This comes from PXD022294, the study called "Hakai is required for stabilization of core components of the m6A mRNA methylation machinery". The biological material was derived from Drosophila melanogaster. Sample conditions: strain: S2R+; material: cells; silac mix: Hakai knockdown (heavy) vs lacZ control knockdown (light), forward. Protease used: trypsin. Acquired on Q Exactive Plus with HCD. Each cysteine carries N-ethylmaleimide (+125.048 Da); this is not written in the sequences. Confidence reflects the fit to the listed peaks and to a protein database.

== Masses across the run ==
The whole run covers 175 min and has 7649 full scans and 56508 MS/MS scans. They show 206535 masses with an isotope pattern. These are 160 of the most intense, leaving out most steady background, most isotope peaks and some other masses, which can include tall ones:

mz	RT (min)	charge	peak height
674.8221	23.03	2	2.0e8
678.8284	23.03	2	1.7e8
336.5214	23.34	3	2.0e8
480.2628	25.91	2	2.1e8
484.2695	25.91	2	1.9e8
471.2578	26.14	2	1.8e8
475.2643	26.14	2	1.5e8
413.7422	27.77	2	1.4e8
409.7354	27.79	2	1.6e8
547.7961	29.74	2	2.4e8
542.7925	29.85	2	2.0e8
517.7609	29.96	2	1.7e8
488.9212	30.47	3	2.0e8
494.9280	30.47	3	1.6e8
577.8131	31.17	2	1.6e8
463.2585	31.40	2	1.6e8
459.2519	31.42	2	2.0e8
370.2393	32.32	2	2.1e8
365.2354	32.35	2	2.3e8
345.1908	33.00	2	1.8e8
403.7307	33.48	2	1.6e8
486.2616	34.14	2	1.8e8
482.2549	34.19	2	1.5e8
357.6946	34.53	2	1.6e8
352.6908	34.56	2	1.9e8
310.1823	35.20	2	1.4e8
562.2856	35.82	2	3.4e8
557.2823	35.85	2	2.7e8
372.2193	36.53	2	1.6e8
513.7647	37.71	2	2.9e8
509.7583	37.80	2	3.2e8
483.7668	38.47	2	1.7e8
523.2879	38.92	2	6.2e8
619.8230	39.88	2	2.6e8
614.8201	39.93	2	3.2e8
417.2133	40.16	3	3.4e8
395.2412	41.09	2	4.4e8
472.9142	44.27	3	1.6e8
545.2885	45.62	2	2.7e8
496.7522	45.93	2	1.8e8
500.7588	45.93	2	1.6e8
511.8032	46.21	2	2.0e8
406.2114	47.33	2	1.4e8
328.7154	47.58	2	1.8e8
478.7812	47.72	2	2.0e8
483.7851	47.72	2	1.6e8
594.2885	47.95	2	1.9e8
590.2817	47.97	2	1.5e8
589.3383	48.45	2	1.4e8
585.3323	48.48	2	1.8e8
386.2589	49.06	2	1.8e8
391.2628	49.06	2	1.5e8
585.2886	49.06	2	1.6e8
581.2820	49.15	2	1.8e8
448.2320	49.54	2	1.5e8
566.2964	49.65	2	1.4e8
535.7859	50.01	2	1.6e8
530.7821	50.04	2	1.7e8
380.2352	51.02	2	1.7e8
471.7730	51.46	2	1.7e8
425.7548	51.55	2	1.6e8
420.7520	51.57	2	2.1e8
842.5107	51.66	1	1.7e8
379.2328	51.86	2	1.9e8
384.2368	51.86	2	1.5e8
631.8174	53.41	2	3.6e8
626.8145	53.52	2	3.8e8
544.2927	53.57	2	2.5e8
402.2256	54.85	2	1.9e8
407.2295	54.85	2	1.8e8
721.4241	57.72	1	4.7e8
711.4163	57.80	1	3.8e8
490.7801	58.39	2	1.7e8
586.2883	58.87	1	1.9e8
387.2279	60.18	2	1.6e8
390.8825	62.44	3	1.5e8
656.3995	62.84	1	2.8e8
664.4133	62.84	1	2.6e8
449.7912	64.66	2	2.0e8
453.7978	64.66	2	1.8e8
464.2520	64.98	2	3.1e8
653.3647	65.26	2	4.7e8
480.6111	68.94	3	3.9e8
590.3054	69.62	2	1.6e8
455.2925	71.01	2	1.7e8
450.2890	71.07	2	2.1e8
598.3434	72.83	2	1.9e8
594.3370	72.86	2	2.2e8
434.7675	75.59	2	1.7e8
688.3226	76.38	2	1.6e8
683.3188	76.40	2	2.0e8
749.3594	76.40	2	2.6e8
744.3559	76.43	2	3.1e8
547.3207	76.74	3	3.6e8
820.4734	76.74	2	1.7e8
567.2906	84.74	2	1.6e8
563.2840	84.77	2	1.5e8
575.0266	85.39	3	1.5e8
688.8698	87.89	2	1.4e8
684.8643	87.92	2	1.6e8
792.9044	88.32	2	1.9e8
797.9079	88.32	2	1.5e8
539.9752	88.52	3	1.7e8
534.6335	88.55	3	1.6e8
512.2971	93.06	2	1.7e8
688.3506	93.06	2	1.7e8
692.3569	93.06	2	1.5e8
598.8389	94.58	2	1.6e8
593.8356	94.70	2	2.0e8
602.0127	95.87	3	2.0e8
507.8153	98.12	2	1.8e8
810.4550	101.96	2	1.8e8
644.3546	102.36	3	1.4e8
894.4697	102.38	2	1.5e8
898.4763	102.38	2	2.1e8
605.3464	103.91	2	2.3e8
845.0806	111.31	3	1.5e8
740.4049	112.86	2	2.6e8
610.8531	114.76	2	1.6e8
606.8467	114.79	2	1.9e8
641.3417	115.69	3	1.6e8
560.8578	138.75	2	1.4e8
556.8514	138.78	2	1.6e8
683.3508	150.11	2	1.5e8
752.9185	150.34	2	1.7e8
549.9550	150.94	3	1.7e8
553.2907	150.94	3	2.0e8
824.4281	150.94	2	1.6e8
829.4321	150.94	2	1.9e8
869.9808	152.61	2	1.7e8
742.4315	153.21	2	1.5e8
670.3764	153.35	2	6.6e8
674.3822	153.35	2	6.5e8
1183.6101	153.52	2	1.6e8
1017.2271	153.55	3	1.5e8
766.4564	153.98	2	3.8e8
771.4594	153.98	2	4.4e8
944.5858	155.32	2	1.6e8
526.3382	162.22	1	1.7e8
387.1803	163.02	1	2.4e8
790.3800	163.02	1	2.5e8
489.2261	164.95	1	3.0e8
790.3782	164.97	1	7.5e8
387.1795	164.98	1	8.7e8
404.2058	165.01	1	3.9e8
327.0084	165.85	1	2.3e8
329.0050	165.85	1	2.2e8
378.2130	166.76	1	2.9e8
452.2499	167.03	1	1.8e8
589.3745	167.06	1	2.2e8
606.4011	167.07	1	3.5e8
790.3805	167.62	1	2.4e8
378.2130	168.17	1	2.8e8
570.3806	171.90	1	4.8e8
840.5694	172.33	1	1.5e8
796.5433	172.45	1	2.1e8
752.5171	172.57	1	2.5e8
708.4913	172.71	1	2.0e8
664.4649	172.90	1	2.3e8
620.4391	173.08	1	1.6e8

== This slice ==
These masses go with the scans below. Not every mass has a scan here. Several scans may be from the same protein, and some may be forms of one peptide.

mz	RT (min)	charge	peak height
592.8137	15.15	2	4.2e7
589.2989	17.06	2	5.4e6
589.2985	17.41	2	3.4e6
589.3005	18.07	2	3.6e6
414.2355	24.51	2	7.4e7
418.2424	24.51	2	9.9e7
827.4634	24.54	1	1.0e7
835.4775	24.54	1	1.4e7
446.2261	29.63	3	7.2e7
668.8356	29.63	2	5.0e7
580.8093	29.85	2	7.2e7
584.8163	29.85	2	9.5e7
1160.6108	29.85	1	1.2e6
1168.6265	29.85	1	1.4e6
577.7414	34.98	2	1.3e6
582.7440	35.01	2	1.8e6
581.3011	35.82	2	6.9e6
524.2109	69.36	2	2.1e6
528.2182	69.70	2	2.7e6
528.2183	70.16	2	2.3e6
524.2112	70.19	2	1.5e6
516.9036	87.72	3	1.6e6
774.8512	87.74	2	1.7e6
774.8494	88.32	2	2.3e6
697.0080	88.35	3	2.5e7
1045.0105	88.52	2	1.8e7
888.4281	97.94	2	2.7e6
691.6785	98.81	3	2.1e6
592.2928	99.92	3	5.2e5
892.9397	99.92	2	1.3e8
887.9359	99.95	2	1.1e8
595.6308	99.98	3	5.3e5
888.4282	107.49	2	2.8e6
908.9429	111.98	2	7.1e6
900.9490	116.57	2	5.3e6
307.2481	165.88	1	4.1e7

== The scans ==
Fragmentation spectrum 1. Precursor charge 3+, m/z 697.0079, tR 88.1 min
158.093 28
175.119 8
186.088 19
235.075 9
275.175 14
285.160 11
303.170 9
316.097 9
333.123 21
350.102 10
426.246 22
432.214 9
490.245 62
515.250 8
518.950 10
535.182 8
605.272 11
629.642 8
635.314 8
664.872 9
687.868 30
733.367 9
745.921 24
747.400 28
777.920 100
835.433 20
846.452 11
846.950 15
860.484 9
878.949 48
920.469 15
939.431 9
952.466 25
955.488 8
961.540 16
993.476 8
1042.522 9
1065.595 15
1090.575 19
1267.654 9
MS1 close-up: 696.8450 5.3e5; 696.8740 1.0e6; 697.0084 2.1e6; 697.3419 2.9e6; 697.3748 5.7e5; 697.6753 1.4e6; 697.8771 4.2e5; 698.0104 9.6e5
Top hit: NAM(ox)SDPEIQQILKDPAM(ox)R, high
Source protein: Stress-induced-phosphoprotein 1 (Stip1, Q9VPN5)
Assigned peaks:
- a2, 158.093
- y1, 175.119
- b2, 186.088
- internal-M(ox)S, 235.075
- b3-NH3, 316.097
- b3, 333.123
- internal-M(ox)SD, 350.102
- y4-CH4SO, 426.246
- y4, 490.245
- b5, 535.182
- y5, 605.272
- y16 3+, 635.314
- y11 2+, 664.872
- y6, 733.367
- y13-CH4SO 2+, 745.921
- y13 2+, 777.920
- y14 2+, 835.433
- y7, 846.452
- y15-CH4SO 2+, 846.950
- y15 2+, 878.949
- y16-CH4SO 2+, 920.469
- y16 2+, 952.466

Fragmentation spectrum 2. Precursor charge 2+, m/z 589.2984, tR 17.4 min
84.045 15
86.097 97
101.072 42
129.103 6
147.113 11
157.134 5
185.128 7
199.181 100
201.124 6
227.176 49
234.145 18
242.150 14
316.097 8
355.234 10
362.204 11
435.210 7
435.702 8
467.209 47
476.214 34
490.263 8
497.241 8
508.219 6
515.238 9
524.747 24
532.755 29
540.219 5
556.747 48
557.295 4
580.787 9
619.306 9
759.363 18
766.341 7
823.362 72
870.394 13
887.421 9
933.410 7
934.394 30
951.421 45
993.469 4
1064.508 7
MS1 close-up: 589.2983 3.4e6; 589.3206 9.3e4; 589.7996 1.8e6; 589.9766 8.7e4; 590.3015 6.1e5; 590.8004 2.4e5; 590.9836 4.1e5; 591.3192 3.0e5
Top hit: ILQGM(ox)Q(deam)QQSK, fairly high / ILQGM(ox)QQ(deam)QSK, very low
Localization is not certain.
Source protein: Stress-induced-phosphoprotein 1 (Stip1, Q9VPN5)
Assigned peaks, taking the likeliest candidate:
- imm. Q-NH3, 84.045
- imm. L/I, 86.097
- imm. Q, 101.072
- y1-H2O, 129.103
- y1, 147.113
- a2, 199.181
- b2, 227.176
- y2, 234.145
- internal-LQ, 242.150
- b3, 355.234
- y3, 362.204
- y8-H2O 2+, 467.209
- y8 2+, 476.214
- y4, 490.263
- y9 2+, 532.755
- parent-CH4SO 2+, 557.295
- parent-NH3 2+, 580.787
- y5, 619.306
- y7-CH4SO, 759.363
- y6, 766.341
- y7, 823.362
- y8-CH4SO, 887.421
- y8-H2O, 933.410
- y8-NH3, 934.394
- y8, 951.421
- y9, 1064.508

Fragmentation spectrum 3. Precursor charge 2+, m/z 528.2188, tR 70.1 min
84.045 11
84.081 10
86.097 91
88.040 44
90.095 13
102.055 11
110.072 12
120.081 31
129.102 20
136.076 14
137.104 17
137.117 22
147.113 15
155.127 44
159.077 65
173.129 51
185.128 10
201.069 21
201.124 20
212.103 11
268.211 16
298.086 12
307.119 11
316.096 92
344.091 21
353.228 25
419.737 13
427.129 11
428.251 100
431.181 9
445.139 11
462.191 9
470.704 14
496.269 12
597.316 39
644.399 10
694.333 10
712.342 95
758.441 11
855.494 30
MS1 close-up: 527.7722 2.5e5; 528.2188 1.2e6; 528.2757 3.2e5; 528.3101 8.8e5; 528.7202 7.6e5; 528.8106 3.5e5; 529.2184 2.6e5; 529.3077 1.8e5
Top hit: DCDTCIK(+8), high
Source protein: Stress-induced-phosphoprotein 1 (Stip1, Q9VPN5)
Assigned peaks:
- imm. L/I, 86.097
- a1, 88.040
- y1-H2O, 137.117
- y1, 155.127
- y2, 268.211
- a2, 316.096
- b2, 344.091
- internal-CDT-H2O, 427.129
- internal-CDT, 445.139
- y6-NH3 2+, 462.191
- y6 2+, 470.704
- y3, 496.269
- y4, 597.316
- y5-H2O, 694.333
- y5, 712.342

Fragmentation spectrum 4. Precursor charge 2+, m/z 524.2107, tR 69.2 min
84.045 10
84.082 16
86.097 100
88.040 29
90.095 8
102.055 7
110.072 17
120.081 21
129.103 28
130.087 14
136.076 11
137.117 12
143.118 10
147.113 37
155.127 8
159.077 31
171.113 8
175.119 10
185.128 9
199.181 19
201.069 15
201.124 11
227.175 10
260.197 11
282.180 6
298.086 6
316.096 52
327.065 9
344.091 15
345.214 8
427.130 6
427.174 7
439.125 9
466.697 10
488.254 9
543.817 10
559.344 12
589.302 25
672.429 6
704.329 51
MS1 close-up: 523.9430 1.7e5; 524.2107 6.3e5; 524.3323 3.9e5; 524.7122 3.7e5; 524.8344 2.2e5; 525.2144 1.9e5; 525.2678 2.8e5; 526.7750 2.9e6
Relative to scan 3, this peptide measures about 8.02 Da lighter. The peaks in common include that scan's b2. Shifted by that mass: that scan's y1 to 147.113, y2 to 260.197, y3 to 488.254, y4 to 589.302, y5 to 704.329.
Top hit: DCDTCIK, high
Source protein: Stress-induced-phosphoprotein 1 (Stip1, Q9VPN5)
Assigned peaks:
- imm. K-NH3, 84.082
- imm. L/I, 86.097
- a1, 88.040
- y1-H2O, 129.103
- y1-NH3, 130.087
- y1, 147.113
- y2, 260.197
- a2, 316.096
- b2, 344.091
- y6 2+, 466.697
- y3, 488.254
- y4, 589.302
- y5, 704.329

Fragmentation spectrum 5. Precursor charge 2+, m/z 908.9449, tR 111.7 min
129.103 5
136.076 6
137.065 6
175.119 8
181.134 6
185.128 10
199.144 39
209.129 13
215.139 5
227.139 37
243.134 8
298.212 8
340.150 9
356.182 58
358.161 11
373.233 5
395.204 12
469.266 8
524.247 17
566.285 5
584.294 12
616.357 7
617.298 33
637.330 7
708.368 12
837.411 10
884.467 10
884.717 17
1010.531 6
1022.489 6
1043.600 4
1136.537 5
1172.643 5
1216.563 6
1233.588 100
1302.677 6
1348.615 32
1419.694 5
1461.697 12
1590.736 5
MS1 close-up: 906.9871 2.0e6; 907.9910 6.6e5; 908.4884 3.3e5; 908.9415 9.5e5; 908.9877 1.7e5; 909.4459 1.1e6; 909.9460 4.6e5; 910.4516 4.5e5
Top hit: (ac)-ALELDPNNAEAIEGYR, medium
Source protein: Stress-induced-phosphoprotein 1 (Stip1, Q9VPN5), if the peptide is right
Assigned peaks:
- imm. Y, 136.076
- y1, 175.119
- internal-AI, 185.128
- a2, 199.144
- b2-H2O, 209.129
- internal-LE-CO, 215.139
- b2, 227.139
- internal-LE, 243.134
- internal-ELD-H2O, 340.150
- b3, 356.182
- internal-ELD, 358.161
- y3, 395.204
- b4, 469.266
- y4, 524.247
- b5-H2O, 566.285
- b5, 584.294
- y11 2+, 617.298
- y5, 637.330
- y6, 708.368
- y7, 837.411
- y9, 1022.489
- y10, 1136.537
- y11-NH3, 1216.563
- y11, 1233.588
- y12, 1348.615
- y13, 1461.697
- y14, 1590.736

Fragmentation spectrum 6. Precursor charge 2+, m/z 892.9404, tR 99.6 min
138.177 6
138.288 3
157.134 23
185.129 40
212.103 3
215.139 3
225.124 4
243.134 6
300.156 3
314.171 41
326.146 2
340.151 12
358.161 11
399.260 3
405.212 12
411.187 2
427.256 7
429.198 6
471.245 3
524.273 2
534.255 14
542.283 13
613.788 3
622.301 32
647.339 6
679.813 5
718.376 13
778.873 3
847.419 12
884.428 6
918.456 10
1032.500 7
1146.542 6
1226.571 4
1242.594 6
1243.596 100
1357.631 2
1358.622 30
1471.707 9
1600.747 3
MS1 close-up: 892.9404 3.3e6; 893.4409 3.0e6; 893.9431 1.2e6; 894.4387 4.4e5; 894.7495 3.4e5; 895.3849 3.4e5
Top hit: ALELDPNNAEAIEGYR(+10), high
Source protein: Stress-induced-phosphoprotein 1 (Stip1, Q9VPN5)
Assigned peaks:
- a2, 157.134
- b2, 185.129
- internal-PN, 212.103
- internal-LE-CO, 215.139
- internal-LE-H2O, 225.124
- internal-LE, 243.134
- internal-IEG, 300.156
- b3, 314.171
- internal-PNN, 326.146
- internal-ELD-H2O, 340.151
- internal-ELD, 358.161
- a4, 399.260
- y3, 405.212
- b4, 427.256
- internal-LELD, 471.245
- b5-H2O, 524.273
- y4, 534.255
- b5, 542.283
- y11-NH3 2+, 613.788
- y11 2+, 622.301
- y5, 647.339
- y12 2+, 679.813
- y6, 718.376
- y7, 847.419
- parent-NH3 2+, 884.428
- y8, 918.456
- y9, 1032.500
- y10, 1146.542
- y11-NH3, 1226.571
- y11, 1243.596
- y12, 1358.622
- y13, 1471.707
- b15, 1600.747

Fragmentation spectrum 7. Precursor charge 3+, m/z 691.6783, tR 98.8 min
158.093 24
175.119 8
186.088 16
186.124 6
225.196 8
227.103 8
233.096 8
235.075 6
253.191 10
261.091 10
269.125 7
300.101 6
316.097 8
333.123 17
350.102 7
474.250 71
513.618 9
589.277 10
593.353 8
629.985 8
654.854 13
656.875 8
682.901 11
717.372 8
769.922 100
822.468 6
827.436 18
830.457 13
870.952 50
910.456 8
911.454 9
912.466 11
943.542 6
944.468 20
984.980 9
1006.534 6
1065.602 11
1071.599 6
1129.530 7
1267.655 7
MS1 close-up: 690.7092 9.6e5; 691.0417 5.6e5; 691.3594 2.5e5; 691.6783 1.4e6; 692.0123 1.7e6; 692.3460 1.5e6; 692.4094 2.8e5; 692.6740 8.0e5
Against scan 1, this peptide measures about 15.99 Da lighter. Recurring here: that scan's b2, b3 and y1. Shifted by that mass, divided by the ion's charge: that scan's y4 to 474.250, y5 to 589.277, y6 to 717.372, y7 to 830.457, y11 2+ to 656.875.
Top hit: NAM(ox)SDPEIQQILKDPAMR, high
Source protein: Stress-induced-phosphoprotein 1 (Stip1, Q9VPN5)
Assigned peaks:
- a2, 158.093
- y1, 175.119
- b2, 186.088
- internal-PE, 227.103
- internal-M(ox)S, 235.075
- b3-CH4SO, 269.125
- b3-NH3, 316.097
- b3, 333.123
- internal-M(ox)SD, 350.102
- y4, 474.250
- y5, 589.277
- y16 3+, 629.985
- y11 2+, 656.875
- y6, 717.372
- y13 2+, 769.922
- y14 2+, 827.436
- y7, 830.457
- y15 2+, 870.952
- y16-CH4SO 2+, 912.466
- y8, 943.542
- y16 2+, 944.468
- y9, 1071.599

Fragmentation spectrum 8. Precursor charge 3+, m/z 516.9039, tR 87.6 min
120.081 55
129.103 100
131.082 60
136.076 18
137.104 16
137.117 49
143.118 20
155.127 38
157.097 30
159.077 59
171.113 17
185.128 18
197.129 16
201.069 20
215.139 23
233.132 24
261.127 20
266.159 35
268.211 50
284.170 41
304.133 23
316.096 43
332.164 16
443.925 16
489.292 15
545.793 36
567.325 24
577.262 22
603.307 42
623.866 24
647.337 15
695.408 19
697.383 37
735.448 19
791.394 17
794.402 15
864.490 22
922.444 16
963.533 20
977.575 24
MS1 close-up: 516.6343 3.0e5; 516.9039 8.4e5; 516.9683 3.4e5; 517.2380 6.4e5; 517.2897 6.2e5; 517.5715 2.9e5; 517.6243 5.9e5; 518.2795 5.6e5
Top hit: DCDTCIK(+8)LDEK(+8), medium
Source protein: Stress-induced-phosphoprotein 1 (Stip1, Q9VPN5), if the peptide is right
Assigned peaks:
- y1-H2O, 137.117
- y1, 155.127
- y2-H2O, 266.159
- y2, 284.170
- a2, 316.096
- y8 2+, 545.793
- y9 2+, 603.307

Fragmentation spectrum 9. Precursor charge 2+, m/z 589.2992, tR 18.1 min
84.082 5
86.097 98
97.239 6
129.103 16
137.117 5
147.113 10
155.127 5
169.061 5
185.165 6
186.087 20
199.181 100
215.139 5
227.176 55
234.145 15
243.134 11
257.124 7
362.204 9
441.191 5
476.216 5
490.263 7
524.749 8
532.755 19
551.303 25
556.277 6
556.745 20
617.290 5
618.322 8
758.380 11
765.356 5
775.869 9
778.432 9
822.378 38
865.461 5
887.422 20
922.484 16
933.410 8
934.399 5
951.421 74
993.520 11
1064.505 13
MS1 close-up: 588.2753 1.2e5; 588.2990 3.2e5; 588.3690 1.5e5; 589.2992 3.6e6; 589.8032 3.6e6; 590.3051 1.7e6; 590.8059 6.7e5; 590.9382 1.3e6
Same precursor as scan 2. A modification may sit on another residue here, which would move the fragments between the two sites. Shared peaks include scan 2's y1, y2, y3, y4, y8, y8 2+, y9 and y9 2+.
Top hit: ILQ(deam)GM(ox)QQQSK, high
Source protein: Stress-induced-phosphoprotein 1 (Stip1, Q9VPN5)
Assigned peaks:
- imm. K-NH3, 84.082
- imm. L/I, 86.097
- y1-H2O, 129.103
- y1, 147.113
- a2, 199.181
- internal-LQ(deam)-CO, 215.139
- b2, 227.176
- y2, 234.145
- internal-LQ(deam), 243.134
- internal-QQ, 257.124
- y3, 362.204
- y8 2+, 476.216
- y4, 490.263
- y9 2+, 532.755
- y5, 618.322
- y7-CH4SO, 758.380
- y6, 765.356
- y7, 822.378
- y8-CH4SO, 887.422
- y8-H2O, 933.410
- y8-NH3, 934.399
- y8, 951.421
- y9, 1064.505

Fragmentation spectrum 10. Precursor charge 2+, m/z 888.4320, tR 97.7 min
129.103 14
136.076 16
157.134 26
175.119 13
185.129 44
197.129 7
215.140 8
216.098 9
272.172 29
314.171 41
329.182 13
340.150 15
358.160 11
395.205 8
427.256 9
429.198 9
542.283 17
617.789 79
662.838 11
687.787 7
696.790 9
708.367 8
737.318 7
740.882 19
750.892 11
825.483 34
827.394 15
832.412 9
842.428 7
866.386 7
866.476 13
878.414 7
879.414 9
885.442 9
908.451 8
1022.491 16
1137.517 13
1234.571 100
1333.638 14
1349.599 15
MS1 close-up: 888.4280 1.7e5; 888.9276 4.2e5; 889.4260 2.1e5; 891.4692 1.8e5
Relative to scan 6, the neutral mass is about 9.02 Da lighter. The peaks in common include scan 6's b2, b3, b4 and b5. Moved by the same mass, divided by the ion's charge: scan 6's y10 to 1137.517, y11 to 1234.571, y11 2+ to 617.789, y12 to 1349.599.
Top hit: ALELDPN(deam)NAEAIEGYR, high
Source protein: Stress-induced-phosphoprotein 1 (Stip1, Q9VPN5)
Assigned peaks:
- imm. Y, 136.076
- a2, 157.134
- y1, 175.119
- b2, 185.129
- b3, 314.171
- internal-ELD-H2O, 340.150
- internal-ELD, 358.160
- y3, 395.205
- b4, 427.256
- b5, 542.283
- y11 2+, 617.789
- y6, 708.367
- parent-H2O 2+, 879.414
- y8, 908.451
- y9, 1022.491
- y10, 1137.517
- y11, 1234.571
- y12, 1349.599

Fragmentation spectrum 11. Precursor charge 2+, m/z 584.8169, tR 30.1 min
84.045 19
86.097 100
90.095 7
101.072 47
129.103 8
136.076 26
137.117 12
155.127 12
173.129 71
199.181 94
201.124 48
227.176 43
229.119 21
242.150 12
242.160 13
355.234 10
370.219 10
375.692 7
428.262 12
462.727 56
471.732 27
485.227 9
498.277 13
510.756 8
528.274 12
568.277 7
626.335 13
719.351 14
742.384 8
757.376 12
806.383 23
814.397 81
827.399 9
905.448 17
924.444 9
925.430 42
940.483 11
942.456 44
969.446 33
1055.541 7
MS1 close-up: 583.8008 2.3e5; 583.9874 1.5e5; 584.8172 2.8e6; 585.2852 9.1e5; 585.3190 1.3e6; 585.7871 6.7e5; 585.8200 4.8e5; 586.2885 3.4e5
Against scan 2, the neutral mass is about 8.96 Da lighter. The peaks in common include scan 2's b2 and b3. Shifted by that mass, divided by the ion's charge: that scan's y6 to 757.376, y7 to 814.397, y8 to 942.456, y8 2+ to 471.732, y9 to 1055.541.
Top hit: ILQGMQQQSK(+8), high
Source protein: Stress-induced-phosphoprotein 1 (Stip1, Q9VPN5)
Assigned peaks:
- imm. Q-NH3, 84.045
- imm. L/I, 86.097
- imm. Q, 101.072
- y1-H2O, 137.117
- y1, 155.127
- a2, 199.181
- b2, 227.176
- internal-LQ, 242.150
- y2, 242.160
- b3, 355.234
- y3, 370.219
- y8-H2O 2+, 462.727
- y8 2+, 471.732
- y4, 498.277
- y9 2+, 528.274
- y5, 626.335
- y6, 757.376
- y7, 814.397
- y8-H2O, 924.444
- y8-NH3, 925.430
- y8, 942.456
- y9, 1055.541

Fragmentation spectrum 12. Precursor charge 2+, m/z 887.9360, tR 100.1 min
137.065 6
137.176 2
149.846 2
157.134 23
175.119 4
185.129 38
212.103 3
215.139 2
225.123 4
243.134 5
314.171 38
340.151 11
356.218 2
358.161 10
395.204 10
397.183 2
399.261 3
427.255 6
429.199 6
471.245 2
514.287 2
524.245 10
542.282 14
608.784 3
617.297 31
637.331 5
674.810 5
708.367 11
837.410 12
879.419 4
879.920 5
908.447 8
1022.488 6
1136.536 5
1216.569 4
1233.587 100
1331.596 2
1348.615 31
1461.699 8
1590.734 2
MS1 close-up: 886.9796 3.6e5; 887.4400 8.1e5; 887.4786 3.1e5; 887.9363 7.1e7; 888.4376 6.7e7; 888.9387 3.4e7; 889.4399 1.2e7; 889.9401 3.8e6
Against scan 10, the neutral mass is about 0.99 Da lighter. Shared peaks include scan 10's b3, b4, b5, y1, y3, y6, y8 and y9. Moved by the same mass, divided by the ion's charge: scan 10's y10 to 1136.536, y11 to 1233.587, y11 2+ to 617.297, y12 to 1348.615.
Top hit: ALELDPNNAEAIEGYR, high
Source protein: Stress-induced-phosphoprotein 1 (Stip1, Q9VPN5)
Assigned peaks:
- a2, 157.134
- y1, 175.119
- b2, 185.129
- internal-PN, 212.103
- internal-LE-CO, 215.139
- internal-LE-H2O, 225.123
- internal-LE, 243.134
- b3, 314.171
- internal-ELD-H2O, 340.151
- internal-LEL, 356.218
- internal-ELD, 358.161
- y3, 395.204
- internal-PNNA, 397.183
- a4, 399.261
- b4, 427.255
- internal-LELD, 471.245
- a5, 514.287
- y4, 524.245
- b5, 542.282
- y11-NH3 2+, 608.784
- y11 2+, 617.297
- y5, 637.331
- y12 2+, 674.810
- y6, 708.367
- y7, 837.410
- parent-NH3 2+, 879.419
- parent-NH3 2+ isotope, 879.920
- y8, 908.447
- y9, 1022.488
- y10, 1136.536
- y11-NH3, 1216.569
- y11, 1233.587
- y12-NH3, 1331.596
- y12, 1348.615
- y13, 1461.699
- y14, 1590.734

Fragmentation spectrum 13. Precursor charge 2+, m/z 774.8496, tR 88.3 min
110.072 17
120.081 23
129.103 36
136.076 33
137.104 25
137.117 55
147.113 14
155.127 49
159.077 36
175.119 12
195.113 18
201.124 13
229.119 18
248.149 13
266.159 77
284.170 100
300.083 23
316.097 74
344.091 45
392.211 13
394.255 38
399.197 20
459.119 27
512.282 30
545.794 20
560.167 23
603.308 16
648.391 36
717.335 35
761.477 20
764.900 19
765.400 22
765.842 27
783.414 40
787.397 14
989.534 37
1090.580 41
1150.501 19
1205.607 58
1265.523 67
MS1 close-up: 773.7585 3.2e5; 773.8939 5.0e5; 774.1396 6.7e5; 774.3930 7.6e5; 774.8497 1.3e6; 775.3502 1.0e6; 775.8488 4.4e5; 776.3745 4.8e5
Compared with scan 3, the neutral mass is about 493.26 Da heavier. Recurring here: scan 3's b2 and y1. Shifted by that mass, divided by the ion's charge: scan 3's y2 to 761.477 (y6 here), y3 to 989.534 (y7 here), y4 to 1090.580 (y8 here), y5 to 1205.607 (y9 here), y6 2+ to 717.335 (y10 2+ here).
Top hit: DCDTCIK(+8)LDEK(+8), high
Source protein: Stress-induced-phosphoprotein 1 (Stip1, Q9VPN5)
Assigned peaks:
- y1-H2O, 137.117
- y1, 155.127
- internal-LD-CO, 201.124
- internal-LD, 229.119
- y2-H2O, 266.159
- y2, 284.170
- a2, 316.097
- b2, 344.091
- y3, 399.197
- b3, 459.119
- y4, 512.282
- y8 2+, 545.794
- b4, 560.167
- y9 2+, 603.308
- y5, 648.391
- y10 2+, 717.335
- y6, 761.477
- parent-H2O 2+, 765.842
- y7, 989.534
- y8, 1090.580
- b8, 1150.501
- y9, 1205.607
- b9, 1265.523

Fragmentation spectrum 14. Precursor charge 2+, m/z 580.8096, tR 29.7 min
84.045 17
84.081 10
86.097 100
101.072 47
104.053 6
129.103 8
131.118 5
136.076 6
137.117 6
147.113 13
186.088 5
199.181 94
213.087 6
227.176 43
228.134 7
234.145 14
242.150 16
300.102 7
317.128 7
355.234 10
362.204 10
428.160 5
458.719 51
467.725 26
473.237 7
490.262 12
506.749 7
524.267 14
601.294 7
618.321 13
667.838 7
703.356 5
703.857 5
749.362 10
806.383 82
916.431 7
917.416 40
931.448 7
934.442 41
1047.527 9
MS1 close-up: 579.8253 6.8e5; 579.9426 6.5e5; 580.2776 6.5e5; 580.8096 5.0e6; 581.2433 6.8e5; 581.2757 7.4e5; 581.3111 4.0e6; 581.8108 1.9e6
Against scan 11, the neutral mass is about 8.01 Da lighter. Recurring here: scan 11's b2 and b3. Shifted by that mass: scan 11's y1 to 147.113, y2 to 234.145, y3 to 362.204, y4 to 490.262, y5 to 618.321.
Top hit: ILQGMQQQSK, high
Source protein: Stress-induced-phosphoprotein 1 (Stip1, Q9VPN5)
Assigned peaks:
- imm. Q-NH3, 84.045
- imm. K-NH3, 84.081
- imm. L/I, 86.097
- imm. Q, 101.072
- imm. M, 104.053
- y1-H2O, 129.103
- y1, 147.113
- internal-QG, 186.088
- a2, 199.181
- b2, 227.176
- y2, 234.145
- internal-LQ, 242.150
- internal-QGM, 317.128
- b3, 355.234
- y3, 362.204
- y8-H2O 2+, 458.719
- y8 2+, 467.725
- y4-NH3, 473.237
- y4, 490.262
- y9 2+, 524.267
- y5-NH3, 601.294
- y5, 618.321
- y6, 749.362
- y7, 806.383
- y8-H2O, 916.431
- y8-NH3, 917.416
- y8, 934.442
- y9, 1047.527

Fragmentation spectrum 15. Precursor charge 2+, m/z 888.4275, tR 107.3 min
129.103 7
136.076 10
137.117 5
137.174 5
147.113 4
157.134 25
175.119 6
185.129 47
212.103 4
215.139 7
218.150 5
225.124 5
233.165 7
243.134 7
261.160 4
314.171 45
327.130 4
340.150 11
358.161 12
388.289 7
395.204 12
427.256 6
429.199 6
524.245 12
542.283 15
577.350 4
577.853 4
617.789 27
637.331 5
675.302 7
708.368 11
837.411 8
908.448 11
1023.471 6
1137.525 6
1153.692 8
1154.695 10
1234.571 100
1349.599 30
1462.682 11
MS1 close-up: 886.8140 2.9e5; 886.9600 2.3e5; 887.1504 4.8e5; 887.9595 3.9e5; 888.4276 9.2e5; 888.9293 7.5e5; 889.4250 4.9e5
Same precursor as scan 10, but 10 min later. A modification may sit on another residue here, which would move the fragments between the two sites. Recurring here: that scan's y1, y3, y6, y8, y10, y11, y11 2+ and y12.
Top hit: ALELDPNN(deam)AEAIEGYR, fairly high / ALELDPN(deam)NAEAIEGYR, very low
Localization is not certain.
Source protein: Stress-induced-phosphoprotein 1 (Stip1, Q9VPN5)
Assigned peaks, taking the likeliest candidate:
- imm. Y, 136.076
- a2, 157.134
- y1, 175.119
- b2, 185.129
- internal-PN, 212.103
- internal-LE-CO, 215.139
- internal-LE-H2O, 225.124
- internal-LE, 243.134
- b3, 314.171
- internal-DPN, 327.130
- internal-ELD-H2O, 340.150
- internal-ELD, 358.161
- y3, 395.204
- b4, 427.256
- y4, 524.245
- b5, 542.283
- y11 2+, 617.789
- y5, 637.331
- y12 2+, 675.302
- y6, 708.368
- y7, 837.411
- y8, 908.448
- y9, 1023.471
- y10, 1137.525
- y11, 1234.571
- y12, 1349.599
- y13, 1462.682

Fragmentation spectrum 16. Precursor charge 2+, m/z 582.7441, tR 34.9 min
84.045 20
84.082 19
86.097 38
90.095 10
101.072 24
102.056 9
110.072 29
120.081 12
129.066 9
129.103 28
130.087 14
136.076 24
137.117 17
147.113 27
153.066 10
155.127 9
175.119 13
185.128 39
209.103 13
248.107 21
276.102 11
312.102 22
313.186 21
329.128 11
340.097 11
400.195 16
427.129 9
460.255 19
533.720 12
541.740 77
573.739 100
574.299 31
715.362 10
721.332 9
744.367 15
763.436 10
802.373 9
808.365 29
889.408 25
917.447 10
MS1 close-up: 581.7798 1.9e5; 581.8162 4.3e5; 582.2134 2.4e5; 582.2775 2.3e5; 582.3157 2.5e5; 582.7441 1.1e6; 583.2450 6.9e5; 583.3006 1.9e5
Top hit: QCSM(ox)NFQR(+10), high
Source protein: Stress-induced-phosphoprotein 1 (Stip1, Q9VPN5)
Assigned peaks:
- imm. Q-NH3, 84.045
- a1, 101.072
- imm. F, 120.081
- y1, 185.128
- y2, 313.186
- a2, 329.128
- b2-NH3, 340.097
- b3-NH3, 427.129
- y3, 460.255
- parent-H2O 2+, 573.739
- y4, 574.299
- y5, 721.332
- y6-CH4SO, 744.367
- y6, 808.365

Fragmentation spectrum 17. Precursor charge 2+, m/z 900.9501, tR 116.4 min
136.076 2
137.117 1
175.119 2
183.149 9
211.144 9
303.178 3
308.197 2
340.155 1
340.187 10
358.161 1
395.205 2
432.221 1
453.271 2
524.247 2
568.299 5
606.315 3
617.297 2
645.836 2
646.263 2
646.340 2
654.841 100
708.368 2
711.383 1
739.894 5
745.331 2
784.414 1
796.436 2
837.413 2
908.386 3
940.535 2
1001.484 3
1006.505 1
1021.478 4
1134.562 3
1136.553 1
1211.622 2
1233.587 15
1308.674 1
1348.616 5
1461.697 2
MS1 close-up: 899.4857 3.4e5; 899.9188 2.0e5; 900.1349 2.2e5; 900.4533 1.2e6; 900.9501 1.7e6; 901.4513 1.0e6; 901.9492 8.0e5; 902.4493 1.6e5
Relative to scan 12, this peptide measures about 26.03 Da heavier. The peaks in common include scan 12's y3, y4, y6, y7, y11, y11 2+, y12 and y13. Shifted by that mass: scan 12's b5 to 568.299.
Top hit: (+26)-ALELDPNNAEAIEGYR, fairly high
Source protein: Stress-induced-phosphoprotein 1 (Stip1, Q9VPN5)
Assigned peaks:
- imm. Y, 136.076
- y1, 175.119
- a2, 183.149
- b2, 211.144
- b3, 340.187
- internal-ELD, 358.161
- y3, 395.205
- b4, 453.271
- y4, 524.247
- b5, 568.299
- y11 2+, 617.297
- y6, 708.368
- y7, 837.413
- y11, 1233.587
- y12, 1348.616
- y13, 1461.697

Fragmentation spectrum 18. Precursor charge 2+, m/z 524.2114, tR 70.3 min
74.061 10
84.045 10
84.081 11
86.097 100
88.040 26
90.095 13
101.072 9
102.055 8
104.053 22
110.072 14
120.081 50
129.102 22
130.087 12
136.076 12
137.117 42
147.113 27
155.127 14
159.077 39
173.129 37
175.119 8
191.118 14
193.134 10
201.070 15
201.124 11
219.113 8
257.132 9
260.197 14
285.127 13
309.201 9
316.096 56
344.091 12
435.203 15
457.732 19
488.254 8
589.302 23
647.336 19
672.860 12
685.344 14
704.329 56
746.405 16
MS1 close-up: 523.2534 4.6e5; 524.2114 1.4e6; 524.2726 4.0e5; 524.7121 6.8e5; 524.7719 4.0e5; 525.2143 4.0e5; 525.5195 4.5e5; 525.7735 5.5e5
Same precursor as scan 4. Shared peaks include that scan's b2, y1, y2, y3, y4 and y5.
Top hit: DCDTCIK, high
Source protein: Stress-induced-phosphoprotein 1 (Stip1, Q9VPN5)
Assigned peaks:
- imm. T, 74.061
- imm. K-NH3, 84.081
- imm. L/I, 86.097
- a1, 88.040
- y1-H2O, 129.102
- y1-NH3, 130.087
- y1, 147.113
- y2, 260.197
- a2, 316.096
- b2, 344.091
- y3, 488.254
- y4, 589.302
- y5, 704.329

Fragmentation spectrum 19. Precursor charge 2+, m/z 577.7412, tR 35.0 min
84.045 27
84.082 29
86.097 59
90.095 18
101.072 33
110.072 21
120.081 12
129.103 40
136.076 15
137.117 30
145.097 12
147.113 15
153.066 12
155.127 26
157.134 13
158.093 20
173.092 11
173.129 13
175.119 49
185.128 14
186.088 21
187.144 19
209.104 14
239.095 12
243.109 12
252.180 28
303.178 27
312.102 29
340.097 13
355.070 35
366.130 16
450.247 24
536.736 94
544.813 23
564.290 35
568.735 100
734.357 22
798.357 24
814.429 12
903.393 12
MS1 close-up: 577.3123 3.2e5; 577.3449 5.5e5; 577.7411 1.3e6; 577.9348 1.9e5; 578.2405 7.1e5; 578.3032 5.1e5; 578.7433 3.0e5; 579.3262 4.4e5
Compared with scan 16, this peptide measures about 10.01 Da lighter. Shifted by that mass: scan 16's y1 to 175.119, y2 to 303.178, y3 to 450.247, y4 to 564.290, y6 to 798.357.
Top hit: QCSM(ox)NFQR, high
Source protein: Stress-induced-phosphoprotein 1 (Stip1, Q9VPN5)
Assigned peaks:
- imm. Q-NH3, 84.045
- a1, 101.072
- imm. F, 120.081
- y1-NH3, 158.093
- y1, 175.119
- y2, 303.178
- b2-NH3, 340.097
- y3, 450.247
- y4, 564.290
- parent-H2O 2+, 568.735
- y6-CH4SO, 734.357
- y6, 798.357

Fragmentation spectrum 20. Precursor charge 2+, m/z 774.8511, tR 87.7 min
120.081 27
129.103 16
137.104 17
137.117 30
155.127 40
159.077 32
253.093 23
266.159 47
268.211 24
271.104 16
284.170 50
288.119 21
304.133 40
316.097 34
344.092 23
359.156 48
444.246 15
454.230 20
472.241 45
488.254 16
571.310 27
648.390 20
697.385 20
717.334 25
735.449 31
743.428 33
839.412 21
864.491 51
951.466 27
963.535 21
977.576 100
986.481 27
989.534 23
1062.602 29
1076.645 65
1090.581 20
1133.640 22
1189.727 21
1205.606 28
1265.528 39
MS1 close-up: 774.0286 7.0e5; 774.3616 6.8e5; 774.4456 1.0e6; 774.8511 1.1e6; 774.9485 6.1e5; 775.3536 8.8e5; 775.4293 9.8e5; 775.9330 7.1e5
The same precursor as scan 13. Shared peaks include scan 13's b9, y1, y2, y5, y7, y8, y9 and y10 2+.
Top hit: DCDTCIK(+8)LDEK(+8), high
Source protein: Stress-induced-phosphoprotein 1 (Stip1, Q9VPN5)
Assigned peaks:
- y1-H2O, 137.117
- y1, 155.127
- y2-H2O, 266.159
- y2, 284.170
- a2, 316.097
- b2, 344.092
- y5, 648.390
- y10 2+, 717.334
- y7, 989.534
- y8, 1090.581
- y9, 1205.606
- b9, 1265.528

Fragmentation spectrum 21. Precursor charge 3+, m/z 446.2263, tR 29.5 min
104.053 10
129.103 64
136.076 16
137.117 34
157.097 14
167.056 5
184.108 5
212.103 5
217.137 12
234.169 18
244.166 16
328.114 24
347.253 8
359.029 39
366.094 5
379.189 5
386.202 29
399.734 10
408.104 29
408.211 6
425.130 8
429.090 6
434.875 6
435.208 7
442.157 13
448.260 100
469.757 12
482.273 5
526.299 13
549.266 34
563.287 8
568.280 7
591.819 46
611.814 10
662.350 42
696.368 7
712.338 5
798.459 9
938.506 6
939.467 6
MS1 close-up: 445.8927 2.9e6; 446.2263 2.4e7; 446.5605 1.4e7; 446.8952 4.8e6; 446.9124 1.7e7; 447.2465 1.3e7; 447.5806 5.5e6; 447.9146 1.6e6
Top hit: NPDDPK(+8)LYSNR(+10), high
Source protein: Stress-induced-phosphoprotein 1 (Stip1, Q9VPN5)
Assigned peaks:
- imm. Y, 136.076
- a2, 184.108
- b2, 212.103
- internal-PK(+8), 234.169
- internal-PDD, 328.114
- internal-PK(+8)L, 347.253
- y3, 386.202
- y6 2+, 399.734
- y10 3+, 408.211
- b4-NH3, 425.130
- b4, 442.157
- y7 2+, 448.260
- y4, 549.266
- y9 2+, 563.287
- y10 2+, 611.814
- y5, 662.350
- y6, 798.459

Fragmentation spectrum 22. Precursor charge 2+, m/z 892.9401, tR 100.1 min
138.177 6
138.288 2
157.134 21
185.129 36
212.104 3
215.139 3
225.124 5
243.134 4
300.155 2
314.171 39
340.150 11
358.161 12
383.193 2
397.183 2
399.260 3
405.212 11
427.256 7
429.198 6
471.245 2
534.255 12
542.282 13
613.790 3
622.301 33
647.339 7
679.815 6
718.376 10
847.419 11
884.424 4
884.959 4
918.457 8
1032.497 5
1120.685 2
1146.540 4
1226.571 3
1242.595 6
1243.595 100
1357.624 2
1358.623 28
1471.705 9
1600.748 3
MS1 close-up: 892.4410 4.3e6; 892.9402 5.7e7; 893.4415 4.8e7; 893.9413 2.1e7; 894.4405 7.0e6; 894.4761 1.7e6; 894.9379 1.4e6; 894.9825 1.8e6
Same precursor as scan 6 and at about the same time. Recurring here: that scan's y8, y9, y10, y11, y11 2+, y12, y12 2+ and y13.
Top hit: ALELDPNNAEAIEGYR(+10), high
Source protein: Stress-induced-phosphoprotein 1 (Stip1, Q9VPN5)
Assigned peaks:
- a2, 157.134
- b2, 185.129
- internal-PN, 212.104
- internal-LE-CO, 215.139
- internal-LE-H2O, 225.124
- internal-LE, 243.134
- internal-IEG, 300.155
- b3, 314.171
- internal-ELD-H2O, 340.150
- internal-ELD, 358.161
- internal-PNNA, 397.183
- a4, 399.260
- y3, 405.212
- b4, 427.256
- internal-LELD, 471.245
- y4, 534.255
- b5, 542.282
- y11-NH3 2+, 613.790
- y11 2+, 622.301
- y5, 647.339
- y12 2+, 679.815
- y6, 718.376
- y7, 847.419
- parent-NH3 2+, 884.424
- y8, 918.457
- y9, 1032.497
- y10, 1146.540
- y11-NH3, 1226.571
- y11, 1243.595
- y12, 1358.623
- y13, 1471.705
- b15, 1600.748

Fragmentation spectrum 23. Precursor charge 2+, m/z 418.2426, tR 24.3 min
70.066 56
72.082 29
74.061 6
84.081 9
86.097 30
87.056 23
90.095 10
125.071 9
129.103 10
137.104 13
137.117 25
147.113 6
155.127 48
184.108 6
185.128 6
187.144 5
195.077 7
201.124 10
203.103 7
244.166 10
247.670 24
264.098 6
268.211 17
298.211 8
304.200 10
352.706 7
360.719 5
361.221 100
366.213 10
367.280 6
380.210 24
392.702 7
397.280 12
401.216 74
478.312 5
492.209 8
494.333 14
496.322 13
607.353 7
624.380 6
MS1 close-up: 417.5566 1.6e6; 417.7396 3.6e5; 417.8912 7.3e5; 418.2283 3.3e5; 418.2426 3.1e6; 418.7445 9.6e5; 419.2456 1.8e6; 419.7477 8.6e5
Top hit: NPQEVLK(+8), high
Source protein: Stress-induced-phosphoprotein 1 (Stip1, Q9VPN5)
Assigned peaks:
- imm. P, 70.066
- imm. V, 72.082
- imm. L/I, 86.097
- a1, 87.056
- y1-H2O, 137.117
- y1, 155.127
- a2, 184.108
- b2-NH3, 195.077
- y2, 268.211
- y6-NH3 2+, 352.706
- y6 2+, 361.221
- y3, 367.280
- y4-H2O, 478.312
- y4, 496.322
- y5-NH3, 607.353
- y5, 624.380

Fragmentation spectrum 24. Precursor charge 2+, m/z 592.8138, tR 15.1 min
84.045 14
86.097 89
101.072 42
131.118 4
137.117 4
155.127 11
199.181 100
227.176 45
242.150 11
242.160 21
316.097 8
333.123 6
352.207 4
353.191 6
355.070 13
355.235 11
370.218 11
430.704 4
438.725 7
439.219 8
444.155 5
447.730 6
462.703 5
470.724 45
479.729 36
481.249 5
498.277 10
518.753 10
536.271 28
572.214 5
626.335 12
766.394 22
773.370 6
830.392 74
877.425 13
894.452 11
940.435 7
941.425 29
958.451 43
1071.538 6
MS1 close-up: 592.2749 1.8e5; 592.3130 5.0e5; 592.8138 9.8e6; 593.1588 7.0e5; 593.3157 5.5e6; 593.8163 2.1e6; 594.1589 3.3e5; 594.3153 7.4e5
Against scan 11, this peptide measures about 15.99 Da heavier. Recurring here: that scan's b2, b3, y1, y2, y3, y4 and y5. Moved by the same mass, divided by the ion's charge: scan 11's y6 to 773.370, y7 to 830.392, y8 to 958.451, y8 2+ to 479.729, y9 to 1071.538.
Top hit: ILQGM(ox)QQQSK(+8), high
Source protein: Stress-induced-phosphoprotein 1 (Stip1, Q9VPN5)
Assigned peaks:
- imm. Q-NH3, 84.045
- imm. L/I, 86.097
- imm. Q, 101.072
- y1-H2O, 137.117
- y1, 155.127
- a2, 199.181
- b2, 227.176
- internal-LQ, 242.150
- y2, 242.160
- internal-QGM(ox), 333.123
- y3-H2O, 352.207
- y3-NH3, 353.191
- b3, 355.235
- y3, 370.218
- y8-CH4SO 2+, 447.730
- y8-H2O 2+, 470.724
- y8 2+, 479.729
- y4-NH3, 481.249
- y4, 498.277
- y9 2+, 536.271
- y5, 626.335
- y7-CH4SO, 766.394
- y6, 773.370
- y7, 830.392
- y8-CH4SO, 894.452
- y8-H2O, 940.435
- y8-NH3, 941.425
- y8, 958.451
- y9, 1071.538

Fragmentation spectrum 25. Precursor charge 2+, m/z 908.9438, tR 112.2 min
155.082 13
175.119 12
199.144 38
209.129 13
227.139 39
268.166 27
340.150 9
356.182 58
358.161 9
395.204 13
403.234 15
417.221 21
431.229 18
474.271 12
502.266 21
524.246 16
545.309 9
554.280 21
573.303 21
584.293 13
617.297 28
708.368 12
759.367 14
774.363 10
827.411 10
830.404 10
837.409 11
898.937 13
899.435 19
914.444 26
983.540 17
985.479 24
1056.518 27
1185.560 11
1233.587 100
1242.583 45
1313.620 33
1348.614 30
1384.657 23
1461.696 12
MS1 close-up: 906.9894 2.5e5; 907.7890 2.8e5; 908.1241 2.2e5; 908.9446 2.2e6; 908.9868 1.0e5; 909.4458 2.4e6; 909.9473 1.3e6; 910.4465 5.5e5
Against scan 12, this peptide measures about 42.02 Da heavier. Recurring here: that scan's y3, y4, y6, y7, y11, y11 2+, y12 and y13. Moved by the same mass: that scan's b2 to 227.139, b3 to 356.182, b5 to 584.293.
Top hit: (ac)-ALELDPNNAEAIEGYR, fairly high
Source protein: Stress-induced-phosphoprotein 1 (Stip1, Q9VPN5)
Assigned peaks:
- y1, 175.119
- a2, 199.144
- b2-H2O, 209.129
- b2, 227.139
- internal-ELD-H2O, 340.150
- b3, 356.182
- internal-ELD, 358.161
- y3, 395.204
- y4, 524.246
- b5, 584.293
- y11 2+, 617.297
- y6, 708.368
- y7, 837.409
- y11, 1233.587
- y12, 1348.614
- y13, 1461.696

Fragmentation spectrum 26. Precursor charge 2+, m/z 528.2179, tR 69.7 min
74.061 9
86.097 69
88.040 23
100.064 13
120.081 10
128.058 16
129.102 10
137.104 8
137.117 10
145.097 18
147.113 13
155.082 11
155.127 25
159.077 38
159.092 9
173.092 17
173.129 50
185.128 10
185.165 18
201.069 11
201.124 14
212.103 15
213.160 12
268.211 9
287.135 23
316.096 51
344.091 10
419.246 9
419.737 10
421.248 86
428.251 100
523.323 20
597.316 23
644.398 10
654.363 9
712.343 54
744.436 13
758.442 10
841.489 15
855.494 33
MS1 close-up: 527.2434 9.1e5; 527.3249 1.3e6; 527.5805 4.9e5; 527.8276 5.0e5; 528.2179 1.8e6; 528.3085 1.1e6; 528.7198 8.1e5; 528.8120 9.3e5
Same precursor as scan 3 and at about the same time. The peaks in common include that scan's b2, y1, y2, y4 and y5.
Top hit: DCDTCIK(+8), high
Source protein: Stress-induced-phosphoprotein 1 (Stip1, Q9VPN5)
Assigned peaks:
- imm. T, 74.061
- imm. L/I, 86.097
- a1, 88.040
- y1-H2O, 137.117
- y1, 155.127
- y2, 268.211
- a2, 316.096
- b2, 344.091
- y4, 597.316
- y5, 712.343

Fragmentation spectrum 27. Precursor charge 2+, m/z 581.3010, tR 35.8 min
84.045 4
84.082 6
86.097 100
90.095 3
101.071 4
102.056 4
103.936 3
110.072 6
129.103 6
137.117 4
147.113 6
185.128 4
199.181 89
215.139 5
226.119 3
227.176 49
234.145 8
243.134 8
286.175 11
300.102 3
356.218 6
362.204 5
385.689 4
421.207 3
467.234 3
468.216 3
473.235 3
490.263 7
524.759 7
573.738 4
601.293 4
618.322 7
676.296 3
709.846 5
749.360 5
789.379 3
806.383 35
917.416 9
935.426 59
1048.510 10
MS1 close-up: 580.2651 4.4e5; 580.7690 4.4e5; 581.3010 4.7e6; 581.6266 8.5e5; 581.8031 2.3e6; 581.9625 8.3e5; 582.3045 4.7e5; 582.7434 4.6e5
Compared with scan 14, the neutral mass is about 0.98 Da heavier. Shared peaks include that scan's b2, y1, y2, y3, y4, y5, y6 and y7. Shifted by that mass, divided by the ion's charge: scan 14's b3 to 356.218, y8 to 935.426, y8 2+ to 468.216, y9 to 1048.510, y9 2+ to 524.759.
Top hit: ILQ(deam)GMQQQSK, high
Source protein: Stress-induced-phosphoprotein 1 (Stip1, Q9VPN5)
Assigned peaks:
- imm. Q-NH3, 84.045
- imm. K-NH3, 84.082
- imm. L/I, 86.097
- imm. Q, 101.071
- y1-H2O, 129.103
- y1, 147.113
- a2, 199.181
- internal-LQ(deam)-CO, 215.139
- b2, 227.176
- y2, 234.145
- internal-LQ(deam), 243.134
- b3, 356.218
- y3, 362.204
- y8 2+, 468.216
- y4-NH3, 473.235
- y4, 490.263
- y9 2+, 524.759
- y5-NH3, 601.293
- y5, 618.322
- y6, 749.360
- y7, 806.383
- y8-H2O, 917.416
- y8, 935.426
- y9, 1048.510

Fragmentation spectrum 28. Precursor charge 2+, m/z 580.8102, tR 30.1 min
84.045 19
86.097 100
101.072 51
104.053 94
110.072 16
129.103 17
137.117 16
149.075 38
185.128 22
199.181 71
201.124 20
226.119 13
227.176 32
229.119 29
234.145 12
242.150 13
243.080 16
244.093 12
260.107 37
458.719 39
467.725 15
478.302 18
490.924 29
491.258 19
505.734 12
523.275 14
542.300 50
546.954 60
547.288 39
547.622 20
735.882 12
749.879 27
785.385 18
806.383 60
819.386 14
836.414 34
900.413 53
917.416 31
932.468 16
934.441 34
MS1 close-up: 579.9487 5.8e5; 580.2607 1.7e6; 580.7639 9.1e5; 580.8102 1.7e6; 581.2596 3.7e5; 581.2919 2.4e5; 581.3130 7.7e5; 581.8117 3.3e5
Same precursor as scan 14 and at about the same time. Shared peaks include scan 14's b2, y2, y7, y8 and y8 2+.
Top hit: ILQGMQQQSK, fairly high
Source protein: Stress-induced-phosphoprotein 1 (Stip1, Q9VPN5)
Assigned peaks:
- imm. Q-NH3, 84.045
- imm. L/I, 86.097
- imm. Q, 101.072
- imm. M, 104.053
- y1-H2O, 129.103
- a2, 199.181
- b2, 227.176
- y2, 234.145
- y8-H2O 2+, 458.719
- y8 2+, 467.725
- y7, 806.383
- y8-NH3, 917.416
- y8, 934.441

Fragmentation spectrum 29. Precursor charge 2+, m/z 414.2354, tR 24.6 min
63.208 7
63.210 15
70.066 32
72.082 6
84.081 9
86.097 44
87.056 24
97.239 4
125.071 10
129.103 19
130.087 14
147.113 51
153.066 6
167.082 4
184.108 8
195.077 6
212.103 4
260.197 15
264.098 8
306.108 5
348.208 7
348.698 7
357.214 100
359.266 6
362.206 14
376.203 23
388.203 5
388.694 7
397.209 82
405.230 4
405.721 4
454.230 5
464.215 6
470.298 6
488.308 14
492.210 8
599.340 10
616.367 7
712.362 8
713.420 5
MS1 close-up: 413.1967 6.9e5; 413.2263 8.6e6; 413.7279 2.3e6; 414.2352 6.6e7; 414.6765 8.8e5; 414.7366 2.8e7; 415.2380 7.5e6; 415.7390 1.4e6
Relative to scan 23, the neutral mass is about 8.01 Da lighter. Moved by the same mass: scan 23's y1 to 147.113, y2 to 260.197, y3 to 359.266, y4 to 488.308, y5 to 616.367.
Top hit: NPQEVLK, high
Source protein: Stress-induced-phosphoprotein 1 (Stip1, Q9VPN5)
Assigned peaks:
- imm. P, 70.066
- imm. V, 72.082
- imm. K-NH3, 84.081
- imm. L/I, 86.097
- a1, 87.056
- y1-H2O, 129.103
- y1-NH3, 130.087
- y1, 147.113
- a2, 184.108
- b2-NH3, 195.077
- b2, 212.103
- y2, 260.197
- y6-H2O 2+, 348.208
- y6-NH3 2+, 348.698
- y6 2+, 357.214
- y3, 359.266
- parent-H2O 2+, 405.230
- parent-NH3 2+, 405.721
- internal-PQEV, 454.230
- y4-H2O, 470.298
- y4, 488.308
- y5-NH3, 599.340
- y5, 616.367
- y6, 713.420

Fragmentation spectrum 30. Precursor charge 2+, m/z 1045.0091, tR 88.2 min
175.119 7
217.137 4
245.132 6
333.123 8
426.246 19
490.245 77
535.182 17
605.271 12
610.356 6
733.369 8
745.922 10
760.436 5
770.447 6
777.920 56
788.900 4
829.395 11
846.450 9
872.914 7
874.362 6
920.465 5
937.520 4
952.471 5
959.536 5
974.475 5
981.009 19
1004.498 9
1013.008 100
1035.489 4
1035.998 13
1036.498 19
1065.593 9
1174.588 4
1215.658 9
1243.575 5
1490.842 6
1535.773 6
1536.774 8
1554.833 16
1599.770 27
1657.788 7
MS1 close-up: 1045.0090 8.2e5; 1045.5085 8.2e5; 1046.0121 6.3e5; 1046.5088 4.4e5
Same neutral mass as scan 1, at another charge and at about the same time. Recurring here: that scan's b5, y1, y4, y5, y6, y7, y13 2+ and y16 2+.
Top hit: NAM(ox)SDPEIQQILKDPAM(ox)R, high
Source protein: Stress-induced-phosphoprotein 1 (Stip1, Q9VPN5)
Assigned peaks:
- y1, 175.119
- b3, 333.123
- y4-CH4SO, 426.246
- y4, 490.245
- b5, 535.182
- y5, 605.271
- y6, 733.369
- y13-CH4SO 2+, 745.922
- y13 2+, 777.920
- y7, 846.450
- b8, 874.362
- y16-CH4SO 2+, 920.465
- y16 2+, 952.471
- y8, 959.536
- parent-CH4SO 2+, 1013.008
- parent-H2O 2+, 1035.998
- parent-NH3 2+, 1036.498
- y10, 1215.658
- b11, 1243.575
- y13-CH4SO, 1490.842
- b14-CH4SO, 1535.773
- b14-CH4SO isotope, 1536.774
- y13, 1554.833
- b14, 1599.770

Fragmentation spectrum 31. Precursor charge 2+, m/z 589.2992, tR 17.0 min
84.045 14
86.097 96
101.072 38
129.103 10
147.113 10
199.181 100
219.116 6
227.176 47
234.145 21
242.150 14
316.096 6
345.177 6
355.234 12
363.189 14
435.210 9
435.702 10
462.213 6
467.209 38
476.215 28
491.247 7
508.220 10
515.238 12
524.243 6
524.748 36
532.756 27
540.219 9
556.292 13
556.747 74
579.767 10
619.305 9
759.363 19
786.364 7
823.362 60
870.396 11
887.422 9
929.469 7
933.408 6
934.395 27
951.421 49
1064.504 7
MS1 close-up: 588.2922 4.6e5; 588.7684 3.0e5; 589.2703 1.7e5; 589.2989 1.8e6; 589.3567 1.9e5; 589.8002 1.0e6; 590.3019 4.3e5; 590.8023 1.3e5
The same precursor as scan 9. A modification may sit on another residue here, which would move the fragments between the two sites. Shared peaks include that scan's b2, y1, y2, y8, y8 2+, y9 and y9 2+.
Top hit: ILQGM(ox)QQQ(deam)SK, fairly high
Source protein: Stress-induced-phosphoprotein 1 (Stip1, Q9VPN5)
Assigned peaks:
- imm. Q-NH3, 84.045
- imm. L/I, 86.097
- imm. Q, 101.072
- y1-H2O, 129.103
- y1, 147.113
- a2, 199.181
- b2, 227.176
- y2, 234.145
- internal-LQ, 242.150
- y3-H2O, 345.177
- b3, 355.234
- y3, 363.189
- y8-H2O 2+, 467.209
- y8 2+, 476.215
- y4, 491.247
- y9-NH3 2+, 524.243
- y9 2+, 532.756
- y5, 619.305
- y7-CH4SO, 759.363
- y7, 823.362
- y8-CH4SO, 887.422
- y8-H2O, 933.408
- y8-NH3, 934.395
- y8, 951.421
- y9, 1064.504

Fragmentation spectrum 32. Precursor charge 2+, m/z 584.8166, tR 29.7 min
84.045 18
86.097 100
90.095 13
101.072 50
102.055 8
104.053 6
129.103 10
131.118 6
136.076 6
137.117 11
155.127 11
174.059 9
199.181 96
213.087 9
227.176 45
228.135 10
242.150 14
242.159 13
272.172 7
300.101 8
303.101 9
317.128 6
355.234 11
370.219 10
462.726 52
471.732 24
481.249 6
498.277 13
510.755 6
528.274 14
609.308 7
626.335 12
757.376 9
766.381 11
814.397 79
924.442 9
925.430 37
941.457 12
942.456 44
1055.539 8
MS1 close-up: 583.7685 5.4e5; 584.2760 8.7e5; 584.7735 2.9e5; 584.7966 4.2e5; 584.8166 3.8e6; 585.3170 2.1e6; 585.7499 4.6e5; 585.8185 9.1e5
Same precursor as scan 11 and at about the same time. Recurring here: that scan's y4, y5, y6, y7, y8, y8 2+, y9 and y9 2+.
Top hit: ILQGMQQQSK(+8), high
Source protein: Stress-induced-phosphoprotein 1 (Stip1, Q9VPN5)
Assigned peaks:
- imm. Q-NH3, 84.045
- imm. L/I, 86.097
- imm. Q, 101.072
- imm. M, 104.053
- y1-H2O, 137.117
- y1, 155.127
- a2, 199.181
- b2, 227.176
- internal-LQ, 242.150
- y2, 242.159
- internal-QGM, 317.128
- b3, 355.234
- y3, 370.219
- y8-H2O 2+, 462.726
- y8 2+, 471.732
- y4-NH3, 481.249
- y4, 498.277
- y9 2+, 528.274
- y5-NH3, 609.308
- y5, 626.335
- y6, 757.376
- y7, 814.397
- y8-H2O, 924.442
- y8-NH3, 925.430
- y8, 942.456
- y9, 1055.539

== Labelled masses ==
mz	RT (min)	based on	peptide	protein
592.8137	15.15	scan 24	ILQGM(ox)QQQSK(+8)	Stip1
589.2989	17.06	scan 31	ILQGM(ox)QQQ(deam)SK	Stip1
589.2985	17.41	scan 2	ILQGM(ox)Q(deam)QQSK (site uncertain)	Stip1
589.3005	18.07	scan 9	ILQ(deam)GM(ox)QQQSK	Stip1
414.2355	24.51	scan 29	NPQEVLK	Stip1
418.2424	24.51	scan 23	NPQEVLK(+8)	Stip1
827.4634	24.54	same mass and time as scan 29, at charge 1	NPQEVLK	Stip1
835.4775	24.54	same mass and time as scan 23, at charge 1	NPQEVLK(+8)	Stip1
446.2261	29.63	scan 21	NPDDPK(+8)LYSNR(+10)	Stip1
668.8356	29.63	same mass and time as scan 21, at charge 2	NPDDPK(+8)LYSNR(+10)	Stip1
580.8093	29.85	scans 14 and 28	ILQGMQQQSK	Stip1
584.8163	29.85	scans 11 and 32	ILQGMQQQSK(+8)	Stip1
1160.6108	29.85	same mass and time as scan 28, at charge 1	ILQGMQQQSK	Stip1
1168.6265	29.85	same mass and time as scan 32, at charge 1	ILQGMQQQSK(+8)	Stip1
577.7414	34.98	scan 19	QCSM(ox)NFQR	Stip1
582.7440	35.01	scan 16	QCSM(ox)NFQR(+10)	Stip1
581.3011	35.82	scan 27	ILQ(deam)GMQQQSK	Stip1
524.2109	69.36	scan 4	DCDTCIK	Stip1
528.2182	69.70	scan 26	DCDTCIK(+8)	Stip1
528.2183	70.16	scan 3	DCDTCIK(+8)	Stip1
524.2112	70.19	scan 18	DCDTCIK	Stip1
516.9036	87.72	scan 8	DCDTCIK(+8)LDEK(+8) (uncertain)	Stip1, if the peptide is right
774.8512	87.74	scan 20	DCDTCIK(+8)LDEK(+8)	Stip1
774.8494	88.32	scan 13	DCDTCIK(+8)LDEK(+8)	Stip1
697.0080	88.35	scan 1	NAM(ox)SDPEIQQILKDPAM(ox)R	Stip1
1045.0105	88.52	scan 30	NAM(ox)SDPEIQQILKDPAM(ox)R	Stip1
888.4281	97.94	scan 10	ALELDPN(deam)NAEAIEGYR	Stip1
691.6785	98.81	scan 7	NAM(ox)SDPEIQQILKDPAMR	Stip1
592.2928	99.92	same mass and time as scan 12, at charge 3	ALELDPNNAEAIEGYR	Stip1
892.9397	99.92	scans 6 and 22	ALELDPNNAEAIEGYR(+10)	Stip1
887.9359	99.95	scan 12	ALELDPNNAEAIEGYR	Stip1
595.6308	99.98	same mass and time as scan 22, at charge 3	ALELDPNNAEAIEGYR(+10)	Stip1
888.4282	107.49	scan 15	ALELDPNN(deam)AEAIEGYR (site uncertain)	Stip1
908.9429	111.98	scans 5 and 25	(ac)-ALELDPNNAEAIEGYR	Stip1
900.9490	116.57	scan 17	(+26)-ALELDPNNAEAIEGYR	Stip1
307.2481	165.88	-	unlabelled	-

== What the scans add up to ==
- Scans 1, 2, 3, 4, 6, 7, 9, 10, 11, 12, 13, 14, 15, 16, 17, 18, 19, 20, 21, 22, 23, 24, 25, 26, 27, 28, 29, 30, 31 and 32: 8 peptides of Stress-induced-phosphoprotein 1 (Stip1, Q9VPN5). These scans cover residues 340-350, 366-376, 387-396 and 404-452 of its 490 residues. Scans 5 and 8 may belong here too.